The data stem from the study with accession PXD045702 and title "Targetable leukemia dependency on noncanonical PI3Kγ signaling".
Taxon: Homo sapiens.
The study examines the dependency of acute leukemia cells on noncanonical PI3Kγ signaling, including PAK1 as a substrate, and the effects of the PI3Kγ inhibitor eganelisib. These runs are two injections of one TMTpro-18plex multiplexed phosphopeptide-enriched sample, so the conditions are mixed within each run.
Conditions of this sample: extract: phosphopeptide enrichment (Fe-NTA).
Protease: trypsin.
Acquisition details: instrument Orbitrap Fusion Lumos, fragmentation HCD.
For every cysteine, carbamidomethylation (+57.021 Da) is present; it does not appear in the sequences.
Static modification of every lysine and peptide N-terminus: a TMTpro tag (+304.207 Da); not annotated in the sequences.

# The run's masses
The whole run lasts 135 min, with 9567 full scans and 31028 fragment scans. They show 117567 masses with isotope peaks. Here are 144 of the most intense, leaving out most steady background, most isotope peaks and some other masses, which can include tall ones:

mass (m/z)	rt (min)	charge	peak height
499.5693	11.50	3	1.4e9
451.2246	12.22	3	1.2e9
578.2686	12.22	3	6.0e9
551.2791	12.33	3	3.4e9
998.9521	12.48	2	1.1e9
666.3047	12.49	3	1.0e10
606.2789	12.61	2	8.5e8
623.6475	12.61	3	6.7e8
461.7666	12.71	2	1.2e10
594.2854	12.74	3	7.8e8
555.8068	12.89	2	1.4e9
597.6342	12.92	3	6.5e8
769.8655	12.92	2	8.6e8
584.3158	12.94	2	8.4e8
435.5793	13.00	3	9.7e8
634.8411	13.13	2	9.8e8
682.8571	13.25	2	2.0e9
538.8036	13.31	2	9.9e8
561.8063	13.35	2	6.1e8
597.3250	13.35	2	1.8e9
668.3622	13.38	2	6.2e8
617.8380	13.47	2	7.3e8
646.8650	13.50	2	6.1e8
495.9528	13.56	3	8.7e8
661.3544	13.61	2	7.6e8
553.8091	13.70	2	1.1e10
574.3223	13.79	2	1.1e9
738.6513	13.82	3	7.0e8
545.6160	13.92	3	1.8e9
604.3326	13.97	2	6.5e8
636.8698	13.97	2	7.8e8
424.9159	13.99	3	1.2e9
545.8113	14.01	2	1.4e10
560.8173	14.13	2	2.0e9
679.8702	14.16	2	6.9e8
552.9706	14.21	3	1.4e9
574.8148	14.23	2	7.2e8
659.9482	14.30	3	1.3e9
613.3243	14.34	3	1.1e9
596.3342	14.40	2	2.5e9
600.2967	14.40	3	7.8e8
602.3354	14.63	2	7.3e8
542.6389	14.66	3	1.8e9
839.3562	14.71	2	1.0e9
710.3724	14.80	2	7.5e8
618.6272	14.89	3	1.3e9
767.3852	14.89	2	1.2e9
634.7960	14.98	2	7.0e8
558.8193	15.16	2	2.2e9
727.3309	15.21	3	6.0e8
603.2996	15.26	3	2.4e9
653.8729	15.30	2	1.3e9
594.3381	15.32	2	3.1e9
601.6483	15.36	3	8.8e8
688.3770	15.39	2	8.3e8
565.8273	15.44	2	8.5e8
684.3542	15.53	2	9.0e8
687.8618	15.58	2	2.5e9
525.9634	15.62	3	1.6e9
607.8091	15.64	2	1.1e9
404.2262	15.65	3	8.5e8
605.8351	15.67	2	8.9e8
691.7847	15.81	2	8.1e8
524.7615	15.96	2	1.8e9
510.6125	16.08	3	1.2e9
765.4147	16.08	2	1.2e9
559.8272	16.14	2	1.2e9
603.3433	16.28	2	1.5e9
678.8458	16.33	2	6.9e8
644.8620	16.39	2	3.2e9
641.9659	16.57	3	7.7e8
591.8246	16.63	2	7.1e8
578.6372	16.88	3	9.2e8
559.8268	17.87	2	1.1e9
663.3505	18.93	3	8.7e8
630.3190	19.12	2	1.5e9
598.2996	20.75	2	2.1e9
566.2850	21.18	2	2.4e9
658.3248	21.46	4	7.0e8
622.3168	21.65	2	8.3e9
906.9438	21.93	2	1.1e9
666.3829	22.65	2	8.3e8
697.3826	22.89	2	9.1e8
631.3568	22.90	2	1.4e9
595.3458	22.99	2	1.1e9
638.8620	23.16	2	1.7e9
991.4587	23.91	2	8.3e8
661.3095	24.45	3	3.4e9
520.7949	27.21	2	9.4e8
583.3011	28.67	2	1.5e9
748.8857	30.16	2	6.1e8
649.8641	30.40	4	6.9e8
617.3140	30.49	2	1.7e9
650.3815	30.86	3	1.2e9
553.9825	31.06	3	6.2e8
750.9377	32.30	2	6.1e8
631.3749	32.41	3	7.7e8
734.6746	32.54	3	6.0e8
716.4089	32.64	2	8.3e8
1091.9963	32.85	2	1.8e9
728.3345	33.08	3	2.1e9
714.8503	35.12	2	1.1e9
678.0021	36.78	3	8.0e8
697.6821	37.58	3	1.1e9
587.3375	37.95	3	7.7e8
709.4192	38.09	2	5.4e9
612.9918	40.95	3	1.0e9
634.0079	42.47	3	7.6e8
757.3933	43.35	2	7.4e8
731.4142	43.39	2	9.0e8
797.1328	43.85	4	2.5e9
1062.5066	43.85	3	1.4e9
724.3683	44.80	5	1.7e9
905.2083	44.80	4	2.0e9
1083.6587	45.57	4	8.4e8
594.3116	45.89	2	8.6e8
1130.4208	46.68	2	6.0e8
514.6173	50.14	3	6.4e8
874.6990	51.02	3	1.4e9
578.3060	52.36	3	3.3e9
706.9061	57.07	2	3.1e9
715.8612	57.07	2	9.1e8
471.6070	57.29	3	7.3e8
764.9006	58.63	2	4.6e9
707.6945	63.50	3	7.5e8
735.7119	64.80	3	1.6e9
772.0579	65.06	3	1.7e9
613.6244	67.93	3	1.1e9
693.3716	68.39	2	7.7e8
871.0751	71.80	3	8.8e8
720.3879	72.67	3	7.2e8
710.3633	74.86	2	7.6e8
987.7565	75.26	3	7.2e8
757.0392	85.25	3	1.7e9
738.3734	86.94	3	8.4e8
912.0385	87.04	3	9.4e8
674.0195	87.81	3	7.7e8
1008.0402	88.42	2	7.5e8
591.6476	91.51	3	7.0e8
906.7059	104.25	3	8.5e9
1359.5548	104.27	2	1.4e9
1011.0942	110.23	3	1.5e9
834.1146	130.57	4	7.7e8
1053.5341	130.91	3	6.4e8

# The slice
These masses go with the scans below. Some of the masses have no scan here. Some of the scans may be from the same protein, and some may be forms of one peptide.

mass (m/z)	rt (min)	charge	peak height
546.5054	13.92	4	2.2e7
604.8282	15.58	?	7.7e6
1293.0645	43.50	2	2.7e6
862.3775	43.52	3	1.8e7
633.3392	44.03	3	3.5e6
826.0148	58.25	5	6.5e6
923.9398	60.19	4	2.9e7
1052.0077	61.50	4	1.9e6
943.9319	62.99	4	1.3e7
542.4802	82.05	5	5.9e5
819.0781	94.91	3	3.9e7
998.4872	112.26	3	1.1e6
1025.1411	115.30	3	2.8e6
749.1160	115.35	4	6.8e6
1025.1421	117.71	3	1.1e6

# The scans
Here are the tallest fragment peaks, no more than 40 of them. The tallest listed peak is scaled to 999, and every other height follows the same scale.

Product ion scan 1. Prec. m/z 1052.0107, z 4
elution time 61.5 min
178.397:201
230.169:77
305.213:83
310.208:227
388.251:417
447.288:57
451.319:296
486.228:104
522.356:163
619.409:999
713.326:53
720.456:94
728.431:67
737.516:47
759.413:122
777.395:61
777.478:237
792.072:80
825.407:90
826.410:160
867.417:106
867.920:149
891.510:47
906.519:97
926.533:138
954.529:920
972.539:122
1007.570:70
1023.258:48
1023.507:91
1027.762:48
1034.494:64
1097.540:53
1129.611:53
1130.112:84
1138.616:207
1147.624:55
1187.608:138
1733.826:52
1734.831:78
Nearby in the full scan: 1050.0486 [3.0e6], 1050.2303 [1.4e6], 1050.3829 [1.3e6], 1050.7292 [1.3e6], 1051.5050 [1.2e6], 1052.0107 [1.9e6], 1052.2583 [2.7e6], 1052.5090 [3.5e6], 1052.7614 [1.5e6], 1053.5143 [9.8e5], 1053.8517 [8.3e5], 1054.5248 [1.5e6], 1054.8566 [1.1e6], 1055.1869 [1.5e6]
Proposed peptide: KS(ph)SFNVSDVARPEAAGS(ph)PPEEGGCTEGTPAK - weak, 50% or KSS(ph)FNVSDVARPEAAGS(ph)PPEEGGCTEGTPAK - very weak, 35%
Localization is not certain.
Source protein: Rho GTPase-activating protein 45 (ARHGAP45, Q92619)
Assigned peaks (top candidate):
tag ion: 305.213
y3++: 310.208
b3-H3PO4++: 447.288
y1: 451.319
y2: 522.356
y3: 619.409
y4: 720.456
b1: 737.516
b8++: 777.395
y5: 777.478
y14++: 867.417
y14++ isotope: 867.920
b11-H3PO4++: 891.510
y6: 906.519
y7: 1007.570
b4: 1138.616
b17-H3PO4++: 1187.608
y14: 1733.826
y14 isotope: 1734.831

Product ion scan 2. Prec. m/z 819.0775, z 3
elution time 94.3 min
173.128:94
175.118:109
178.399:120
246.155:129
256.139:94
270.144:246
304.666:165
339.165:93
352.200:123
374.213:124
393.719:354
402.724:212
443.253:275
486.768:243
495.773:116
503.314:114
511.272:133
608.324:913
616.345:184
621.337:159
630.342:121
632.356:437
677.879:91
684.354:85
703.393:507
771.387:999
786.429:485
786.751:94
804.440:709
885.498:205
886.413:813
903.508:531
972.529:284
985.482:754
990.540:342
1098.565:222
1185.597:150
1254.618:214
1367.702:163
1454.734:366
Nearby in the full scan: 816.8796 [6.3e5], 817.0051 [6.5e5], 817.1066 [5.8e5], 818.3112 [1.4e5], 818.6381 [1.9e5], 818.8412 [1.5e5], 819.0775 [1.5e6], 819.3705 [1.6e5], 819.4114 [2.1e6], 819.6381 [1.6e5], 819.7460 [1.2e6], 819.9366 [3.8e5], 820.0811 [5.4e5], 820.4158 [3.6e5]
Proposed peptide: PTEATVSLS(ph)SLVDYPHQAR - strong, 95% or PTEATVSLSS(ph)LVDYPHQAR - very weak, 5%
Localization is not certain.
Source protein: Rho GTPase-activating protein 45 (ARHGAP45, Q92619)
Assigned peaks (top candidate):
y1: 175.118
y2: 246.155
y4++: 256.139
y5++: 304.666
y3: 374.213
b2: 503.314
y4: 511.272
y5: 608.324
b3: 632.356
y12-H3PO4++: 684.354
b4: 703.393
y6: 771.387
b5: 804.440
b6-H2O: 885.498
y7: 886.413
b6: 903.508
b7-H2O: 972.529
y8: 985.482
b7: 990.540
y9: 1098.565
y10: 1185.597
y11-H3PO4: 1254.618
y12-H3PO4: 1367.702
y13-H3PO4: 1454.734

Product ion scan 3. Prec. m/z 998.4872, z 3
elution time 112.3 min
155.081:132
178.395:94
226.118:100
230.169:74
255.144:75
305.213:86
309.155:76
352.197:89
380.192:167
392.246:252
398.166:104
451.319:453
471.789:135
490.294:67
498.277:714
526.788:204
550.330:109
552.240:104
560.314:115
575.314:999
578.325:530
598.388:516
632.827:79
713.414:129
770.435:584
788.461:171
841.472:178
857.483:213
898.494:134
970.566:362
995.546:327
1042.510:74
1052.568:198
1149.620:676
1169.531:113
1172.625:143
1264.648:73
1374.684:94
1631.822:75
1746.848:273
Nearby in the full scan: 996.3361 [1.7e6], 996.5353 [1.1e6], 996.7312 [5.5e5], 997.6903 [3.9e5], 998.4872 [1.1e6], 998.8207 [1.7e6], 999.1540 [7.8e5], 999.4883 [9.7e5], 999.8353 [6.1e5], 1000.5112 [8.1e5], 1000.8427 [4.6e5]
Proposed peptide: SWPLS(ph)ISDSDSGLDPGPGAGDFK - strong, 85% or SWPLSIS(ph)DSDSGLDPGPGAGDFK - very weak, 10%
Localization is not certain.
Source protein: Rho GTPase-activating protein 45 (ARHGAP45, Q92619)
Assigned peaks (top candidate):
internal-PG: 155.081
internal-PGA: 226.118
tag ion: 305.213
internal-PGPG: 309.155
internal-PGPGA: 380.192
b1: 392.246
internal-PGAGD: 398.166
y1: 451.319
y7++: 498.277
y8++: 526.788
a2: 550.330
b2-H2O: 560.314
y9++: 575.314
b2: 578.325
y2: 598.388
y10++: 632.827
y3: 713.414
y4: 770.435
b4: 788.461
y5: 841.472
b5-H3PO4: 857.483
y6: 898.494
b6-H3PO4: 970.566
y7: 995.546
y8: 1052.568
y9: 1149.620
b8-H3PO4: 1172.625
y10: 1264.648
b10-H3PO4: 1374.684
b13-H3PO4: 1631.822
b14-H3PO4: 1746.848

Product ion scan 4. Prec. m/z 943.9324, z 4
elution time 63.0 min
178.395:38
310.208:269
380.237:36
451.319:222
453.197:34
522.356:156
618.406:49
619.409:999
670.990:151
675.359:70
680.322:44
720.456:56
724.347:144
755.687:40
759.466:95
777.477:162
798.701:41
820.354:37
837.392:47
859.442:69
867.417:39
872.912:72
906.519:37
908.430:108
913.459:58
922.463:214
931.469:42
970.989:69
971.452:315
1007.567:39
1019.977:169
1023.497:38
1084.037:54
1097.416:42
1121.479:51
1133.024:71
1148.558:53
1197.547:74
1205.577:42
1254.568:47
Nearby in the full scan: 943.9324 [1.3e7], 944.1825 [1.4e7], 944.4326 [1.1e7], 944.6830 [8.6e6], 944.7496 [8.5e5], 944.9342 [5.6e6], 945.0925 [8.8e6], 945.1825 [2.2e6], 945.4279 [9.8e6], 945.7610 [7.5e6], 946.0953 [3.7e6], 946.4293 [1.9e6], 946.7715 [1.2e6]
Proposed peptide: SS(ph)FNVSDVARPEAAGS(ph)PPEEGGCTEGTPAK - moderate, 65% or S(ph)SFNVSDVARPEAAGS(ph)PPEEGGCTEGTPAK - very weak, 30%
Localization is not certain.
Source protein: Rho GTPase-activating protein 45 (ARHGAP45, Q92619)
Assigned peaks (top candidate):
y3++: 310.208
y5-H2O++: 380.237
y1: 451.319
internal-PPEE: 453.197
y2: 522.356
y3: 619.409
b10-H3PO4++: 675.359
y4: 720.456
b10++: 724.347
y5-H2O: 759.466
y5: 777.477
b4: 820.354
b12++: 837.392
b14-H3PO4++: 859.442
y14++: 867.417
b13++: 872.912
y6: 906.519
b14++: 908.430
b16-H3PO4++: 971.452
y7: 1007.567
b17-H3PO4++: 1019.977
b7-H3PO4: 1023.497
b7: 1121.479
b19-H3PO4++: 1133.024
b20-H3PO4++: 1197.547
b22-H3PO4++: 1254.568

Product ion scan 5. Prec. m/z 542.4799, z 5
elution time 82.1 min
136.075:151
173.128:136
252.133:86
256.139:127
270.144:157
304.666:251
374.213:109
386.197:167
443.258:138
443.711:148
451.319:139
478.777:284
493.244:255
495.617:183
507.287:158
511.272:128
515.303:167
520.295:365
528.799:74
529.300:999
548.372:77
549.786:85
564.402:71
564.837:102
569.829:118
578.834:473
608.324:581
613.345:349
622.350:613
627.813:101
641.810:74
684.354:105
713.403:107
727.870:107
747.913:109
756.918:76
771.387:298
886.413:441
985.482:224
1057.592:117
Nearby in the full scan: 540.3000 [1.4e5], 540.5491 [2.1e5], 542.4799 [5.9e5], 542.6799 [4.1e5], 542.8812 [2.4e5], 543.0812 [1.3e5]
Relative to scan 2, the neutral mass is about 253.15 Da heavier. The peaks in common include scan 2's y3, y4, y4++, y5, y5++, y6, y7 and y8. Shifted by that mass: that scan's b5 to 1057.592 (b7 here).
Proposed peptide: PRPTEATVSLS(ph)SLVDYPHQAR - moderate, 75% or PRPTEATVSLSS(ph)LVDYPHQAR - very weak, 20%
Localization is not certain.
Source protein: Rho GTPase-activating protein 45 (ARHGAP45, Q92619)
Assigned peaks (top candidate):
immonium Y: 136.075
y4++: 256.139
y5++: 304.666
y3: 374.213
y6++: 386.197
b5++: 443.258
y7++: 443.711
b6++: 478.777
y8++: 493.244
y4: 511.272
b7-H2O++: 520.295
b7++: 529.300
y9++: 549.786
b8-H2O++: 569.829
b8++: 578.834
y5: 608.324
b9-H2O++: 613.345
b9++: 622.350
y11-H3PO4++: 627.813
y12-H3PO4++: 684.354
b11-H3PO4++: 713.403
y13-H3PO4++: 727.870
b12-H3PO4++: 756.918
y6: 771.387
y7: 886.413
y8: 985.482
b7: 1057.592

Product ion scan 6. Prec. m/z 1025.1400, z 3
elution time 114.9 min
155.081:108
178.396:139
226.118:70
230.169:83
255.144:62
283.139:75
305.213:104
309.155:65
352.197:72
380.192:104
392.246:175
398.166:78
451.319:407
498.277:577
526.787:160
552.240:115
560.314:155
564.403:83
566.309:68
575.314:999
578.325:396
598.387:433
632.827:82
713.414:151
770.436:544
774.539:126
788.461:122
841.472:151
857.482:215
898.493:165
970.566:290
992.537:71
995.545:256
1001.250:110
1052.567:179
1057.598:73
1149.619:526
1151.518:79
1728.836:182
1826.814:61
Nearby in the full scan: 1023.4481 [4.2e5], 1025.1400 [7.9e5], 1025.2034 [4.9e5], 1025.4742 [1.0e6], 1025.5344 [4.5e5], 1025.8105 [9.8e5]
Proposed peptide: SWPLS(ph)ISDS(ph)DSGLDPGPGAGDFK - weak, 45% or SWPLS(ph)ISDSDS(ph)GLDPGPGAGDFK - very weak, 35% or SWPLSIS(ph)DS(ph)DSGLDPGPGAGDFK - very weak, 5% or SWPLSIS(ph)DSDS(ph)GLDPGPGAGDFK - very weak, 5%
Localization is not certain.
Source protein: Rho GTPase-activating protein 45 (ARHGAP45, Q92619)
Assigned peaks (top candidate):
internal-PG: 155.081
internal-PGA: 226.118
internal-GPGA: 283.139
tag ion: 305.213
internal-PGPG: 309.155
internal-PGPGA: 380.192
b1: 392.246
internal-PGAGD: 398.166
y1: 451.319
y7++: 498.277
y8++: 526.787
b2-H2O: 560.314
y9-H2O++: 566.309
y9++: 575.314
b2: 578.325
y2: 598.387
y10++: 632.827
y3: 713.414
y4: 770.436
b4: 788.461
y5: 841.472
b5-H3PO4: 857.482
y6: 898.493
b6-H3PO4: 970.566
y7: 995.545
y8: 1052.567
b7-H3PO4: 1057.598
y9: 1149.619
b14-H3PO4: 1826.814

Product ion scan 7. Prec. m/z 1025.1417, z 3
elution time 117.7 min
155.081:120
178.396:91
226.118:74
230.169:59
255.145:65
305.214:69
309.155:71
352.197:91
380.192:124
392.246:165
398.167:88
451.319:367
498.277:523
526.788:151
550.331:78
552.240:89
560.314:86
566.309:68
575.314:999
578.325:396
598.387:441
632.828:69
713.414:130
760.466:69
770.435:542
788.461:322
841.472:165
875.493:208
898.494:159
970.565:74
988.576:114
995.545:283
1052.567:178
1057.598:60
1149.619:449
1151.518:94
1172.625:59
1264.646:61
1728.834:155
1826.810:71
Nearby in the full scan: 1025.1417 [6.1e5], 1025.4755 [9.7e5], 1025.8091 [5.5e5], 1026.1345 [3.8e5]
Proposed peptide: SWPLSIS(ph)DS(ph)DSGLDPGPGAGDFK - weak, 45% or SWPLSIS(ph)DSDS(ph)GLDPGPGAGDFK - weak, 40% or SWPLSISDS(ph)DS(ph)GLDPGPGAGDFK - very weak, 15%
Localization is not certain.
Source protein: Rho GTPase-activating protein 45 (ARHGAP45, Q92619)
Assigned peaks (top candidate):
internal-PG: 155.081
internal-PGA: 226.118
tag ion: 305.214
internal-PGPG: 309.155
internal-PGPGA: 380.192
b1: 392.246
internal-PGAGD: 398.167
y1: 451.319
y7++: 498.277
y8++: 526.788
a2: 550.331
b2-H2O: 560.314
y9-H2O++: 566.309
y9++: 575.314
b2: 578.325
y2: 598.387
y10++: 632.828
y3: 713.414
a4: 760.466
y4: 770.435
b4: 788.461
y5: 841.472
b5: 875.493
y6: 898.494
b6-H2O: 970.565
b6: 988.576
y7: 995.545
y8: 1052.567
b7-H3PO4: 1057.598
y9: 1149.619
b8-H3PO4: 1172.625
y10: 1264.646
b14-H3PO4: 1826.810

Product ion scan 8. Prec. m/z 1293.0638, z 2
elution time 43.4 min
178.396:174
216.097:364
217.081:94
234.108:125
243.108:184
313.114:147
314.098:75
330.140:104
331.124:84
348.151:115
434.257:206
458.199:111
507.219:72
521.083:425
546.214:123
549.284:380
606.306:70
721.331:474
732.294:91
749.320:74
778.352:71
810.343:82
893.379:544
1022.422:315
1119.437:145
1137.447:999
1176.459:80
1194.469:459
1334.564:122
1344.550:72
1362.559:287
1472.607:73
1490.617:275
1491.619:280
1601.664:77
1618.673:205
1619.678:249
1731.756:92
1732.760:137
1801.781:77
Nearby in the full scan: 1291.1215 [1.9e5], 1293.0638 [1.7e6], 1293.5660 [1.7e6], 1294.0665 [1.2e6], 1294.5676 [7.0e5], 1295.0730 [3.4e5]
Proposed peptide: EDGDGDEDGPAQQLSGFNTNQS - very strong, 99%
Source protein: Rho GTPase-activating protein 45 (ARHGAP45, Q92619)
Assigned peaks:
y2-H2O: 216.097
y2-NH3: 217.081
y2: 234.108
internal-NQ: 243.108
y3-H2O: 330.140
y3-NH3: 331.124
y3: 348.151
b1: 434.257
internal-NTNQ: 458.199
y5-NH3: 546.214
b2: 549.284
b3: 606.306
b4: 721.331
y7-H2O: 749.320
b5: 778.352
b6: 893.379
b7: 1022.422
b8-H2O: 1119.437
b8: 1137.447
b9-H2O: 1176.459
b9: 1194.469
a11: 1334.564
b11-H2O: 1344.550
b11: 1362.559
b12-H2O: 1472.607
b12: 1490.617
b12 isotope: 1491.619
b13-NH3: 1601.664
b13: 1618.673
b13 isotope: 1619.678
b14: 1731.756
b14 isotope: 1732.760
b15-NH3: 1801.781

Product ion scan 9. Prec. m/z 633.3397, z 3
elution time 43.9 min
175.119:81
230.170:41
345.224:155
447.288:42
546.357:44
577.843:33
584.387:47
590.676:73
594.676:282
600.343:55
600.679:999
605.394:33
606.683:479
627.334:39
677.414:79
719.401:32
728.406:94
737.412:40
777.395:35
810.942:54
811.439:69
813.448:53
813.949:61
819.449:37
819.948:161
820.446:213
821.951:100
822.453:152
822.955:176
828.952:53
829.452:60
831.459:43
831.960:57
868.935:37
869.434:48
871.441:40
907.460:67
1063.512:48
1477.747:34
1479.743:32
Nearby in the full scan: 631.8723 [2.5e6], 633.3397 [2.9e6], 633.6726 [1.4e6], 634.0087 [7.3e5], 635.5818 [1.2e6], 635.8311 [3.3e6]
Proposed peptide: KSS(ph)FNVSDVAR - moderate, 75% or KS(ph)SFNVSDVAR - very weak, 20%
Localization is not certain.
Source protein: Rho GTPase-activating protein 45 (ARHGAP45, Q92619)
Assigned peaks (top candidate):
y1: 175.119
y3: 345.224
b3-H3PO4++: 447.288
b5-H3PO4++: 577.843
precursor-H3PO4+++: 600.679
precursor-H2O+++: 627.334
b8-H3PO4++: 728.406
b8++: 777.395
b10-H3PO4++: 813.448
b10-H3PO4++ isotope: 813.949
y8: 907.460
y10-H3PO4: 1063.512

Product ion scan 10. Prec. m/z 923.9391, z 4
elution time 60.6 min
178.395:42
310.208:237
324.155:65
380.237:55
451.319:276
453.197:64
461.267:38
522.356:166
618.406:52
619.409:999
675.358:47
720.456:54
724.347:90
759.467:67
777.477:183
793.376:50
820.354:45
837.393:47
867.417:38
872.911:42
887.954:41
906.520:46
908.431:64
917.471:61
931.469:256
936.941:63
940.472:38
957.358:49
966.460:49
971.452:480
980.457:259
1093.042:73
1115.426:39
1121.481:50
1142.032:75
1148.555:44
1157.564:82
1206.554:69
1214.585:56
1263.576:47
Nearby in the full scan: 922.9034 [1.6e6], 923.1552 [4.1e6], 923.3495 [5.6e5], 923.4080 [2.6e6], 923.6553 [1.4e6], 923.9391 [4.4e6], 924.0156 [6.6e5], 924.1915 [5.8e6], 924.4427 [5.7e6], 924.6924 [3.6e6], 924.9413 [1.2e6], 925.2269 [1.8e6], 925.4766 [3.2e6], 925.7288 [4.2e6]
Proposed peptide: SS(ph)FNVSDVARPEAAGSPPEEGGCTEGTPAK - moderate, 65% or S(ph)SFNVSDVARPEAAGSPPEEGGCTEGTPAK - very weak, 30%
Localization is not certain.
Source protein: Rho GTPase-activating protein 45 (ARHGAP45, Q92619)
Assigned peaks (top candidate):
y3++: 310.208
internal-PPE: 324.155
y5-H2O++: 380.237
y1: 451.319
internal-PPEE: 453.197
b2-H3PO4: 461.267
y2: 522.356
y3: 619.409
b10-H3PO4++: 675.358
y4: 720.456
b10++: 724.347
y5-H2O: 759.467
y5: 777.477
b4: 820.354
b12++: 837.393
y14++: 867.417
b13++: 872.911
b15-H3PO4++: 887.954
y6: 906.520
b14++: 908.431
b16-H3PO4++: 931.469
b15++: 936.941
b16-H2O++: 971.452
b16++: 980.457
b19-H3PO4++: 1093.042
b7: 1121.481
b19++: 1142.032
b20-H3PO4++: 1157.564
b20++: 1206.554
b22-H3PO4++: 1214.585
b22++: 1263.576

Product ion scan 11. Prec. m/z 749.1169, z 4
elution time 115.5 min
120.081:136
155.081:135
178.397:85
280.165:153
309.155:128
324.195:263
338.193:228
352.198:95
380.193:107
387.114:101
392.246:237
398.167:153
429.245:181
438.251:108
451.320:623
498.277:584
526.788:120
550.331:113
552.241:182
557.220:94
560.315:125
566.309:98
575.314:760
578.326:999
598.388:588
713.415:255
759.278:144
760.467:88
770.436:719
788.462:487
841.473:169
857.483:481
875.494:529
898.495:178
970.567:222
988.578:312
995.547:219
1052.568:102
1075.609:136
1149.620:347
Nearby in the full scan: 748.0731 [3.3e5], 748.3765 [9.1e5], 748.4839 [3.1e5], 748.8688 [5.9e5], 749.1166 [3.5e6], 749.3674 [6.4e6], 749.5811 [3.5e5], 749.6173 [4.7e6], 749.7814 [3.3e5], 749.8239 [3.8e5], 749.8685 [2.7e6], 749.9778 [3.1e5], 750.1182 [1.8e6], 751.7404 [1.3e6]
Proposed peptide: SWPLSISDS(ph)DSGLDPGPGAGDFK - weak, 50% or SWPLSISDSDS(ph)GLDPGPGAGDFK - weak, 45%
Localization is not certain.
Source protein: Rho GTPase-activating protein 45 (ARHGAP45, Q92619)
Assigned peaks (top candidate):
immonium F: 120.081
internal-PG: 155.081
internal-PGPG: 309.155
internal-PGPGA: 380.193
b1: 392.246
internal-PGAGD: 398.167
y1: 451.320
y7++: 498.277
y8++: 526.788
a2: 550.331
b2-H2O: 560.315
y9-H2O++: 566.309
y9++: 575.314
b2: 578.326
y2: 598.388
y3: 713.415
a4: 760.467
y4: 770.436
b4: 788.462
y5: 841.473
b5-H2O: 857.483
b5: 875.494
y6: 898.495
b6-H2O: 970.567
b6: 988.578
y7: 995.547
y8: 1052.568
b7: 1075.609
y9: 1149.620

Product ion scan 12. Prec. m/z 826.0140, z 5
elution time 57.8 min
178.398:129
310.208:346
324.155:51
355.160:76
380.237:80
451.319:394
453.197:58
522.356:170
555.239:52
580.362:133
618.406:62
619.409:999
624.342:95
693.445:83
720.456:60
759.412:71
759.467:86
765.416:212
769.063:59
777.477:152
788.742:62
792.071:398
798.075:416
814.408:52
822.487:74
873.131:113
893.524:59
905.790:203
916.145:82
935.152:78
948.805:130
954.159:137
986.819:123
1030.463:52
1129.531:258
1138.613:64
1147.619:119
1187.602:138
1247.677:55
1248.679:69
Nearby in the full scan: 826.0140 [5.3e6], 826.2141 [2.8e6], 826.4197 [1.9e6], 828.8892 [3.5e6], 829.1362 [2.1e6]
Proposed peptide: KS(ph)SFNVSDVARPEAAGSPPEEGGCTEGTPAK with an M+1 precursor - weak, 40% or KSS(ph)FNVSDVARPEAAGSPPEEGGCTEGTPAK with an M+1 precursor - very weak, 30% or KSSFNVS(ph)DVARPEAAGSPPEEGGCTEGTPAK with an M+1 precursor - very weak, 10% or KSSFNVSDVARPEAAGS(ph)PPEEGGCTEGTPAK with an M+1 precursor - very weak, 10%
Localization is not certain.
Source protein: Rho GTPase-activating protein 45 (ARHGAP45, Q92619)
Assigned peaks (top candidate):
y3++: 310.208
internal-PPE: 324.155
y5-H2O++: 380.237
y1: 451.319
internal-PPEE: 453.197
y2: 522.356
y3: 619.409
y4: 720.456
y5-H2O: 759.467
b16+++: 769.063
y5: 777.477
b17+++: 798.075
b20+++: 905.790
b21+++: 948.805
b23+++: 986.819
b4: 1138.613
b17-H3PO4++: 1147.619
b17-H2O++: 1187.602

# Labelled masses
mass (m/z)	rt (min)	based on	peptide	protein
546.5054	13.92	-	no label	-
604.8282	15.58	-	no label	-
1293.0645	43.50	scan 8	EDGDGDEDGPAQQLSGFNTNQS	ARHGAP45
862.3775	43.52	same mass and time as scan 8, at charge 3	EDGDGDEDGPAQQLSGFNTNQS	ARHGAP45
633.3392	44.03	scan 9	KSS(ph)FNVSDVAR (site uncertain)	ARHGAP45
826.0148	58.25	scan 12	KS(ph)SFNVSDVARPEAAGSPPEEGGCTEGTPAK with an M+1 precursor (site uncertain)	ARHGAP45
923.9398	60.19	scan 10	SS(ph)FNVSDVARPEAAGSPPEEGGCTEGTPAK (site uncertain)	ARHGAP45
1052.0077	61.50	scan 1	KS(ph)SFNVSDVARPEAAGS(ph)PPEEGGCTEGTPAK (site uncertain)	ARHGAP45
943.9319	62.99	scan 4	SS(ph)FNVSDVARPEAAGS(ph)PPEEGGCTEGTPAK (site uncertain)	ARHGAP45
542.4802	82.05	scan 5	PRPTEATVSLS(ph)SLVDYPHQAR (site uncertain)	ARHGAP45
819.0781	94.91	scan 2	PTEATVSLS(ph)SLVDYPHQAR (site uncertain)	ARHGAP45
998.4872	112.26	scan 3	SWPLS(ph)ISDSDSGLDPGPGAGDFK (site uncertain)	ARHGAP45
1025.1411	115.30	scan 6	SWPLS(ph)ISDS(ph)DSGLDPGPGAGDFK (site uncertain)	ARHGAP45
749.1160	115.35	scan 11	SWPLSISDS(ph)DSGLDPGPGAGDFK (site uncertain)	ARHGAP45
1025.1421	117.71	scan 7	SWPLSIS(ph)DS(ph)DSGLDPGPGAGDFK (site uncertain)	ARHGAP45

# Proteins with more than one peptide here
- Scans 1, 2, 3, 4, 5, 6, 7, 8, 9, 10, 11 and 12: 7 peptides of Rho GTPase-activating protein 45 (ARHGAP45, Q92619). These scans cover residues 576-606, 619-641, 941-961 and 1084-1105 of its 1136 residues.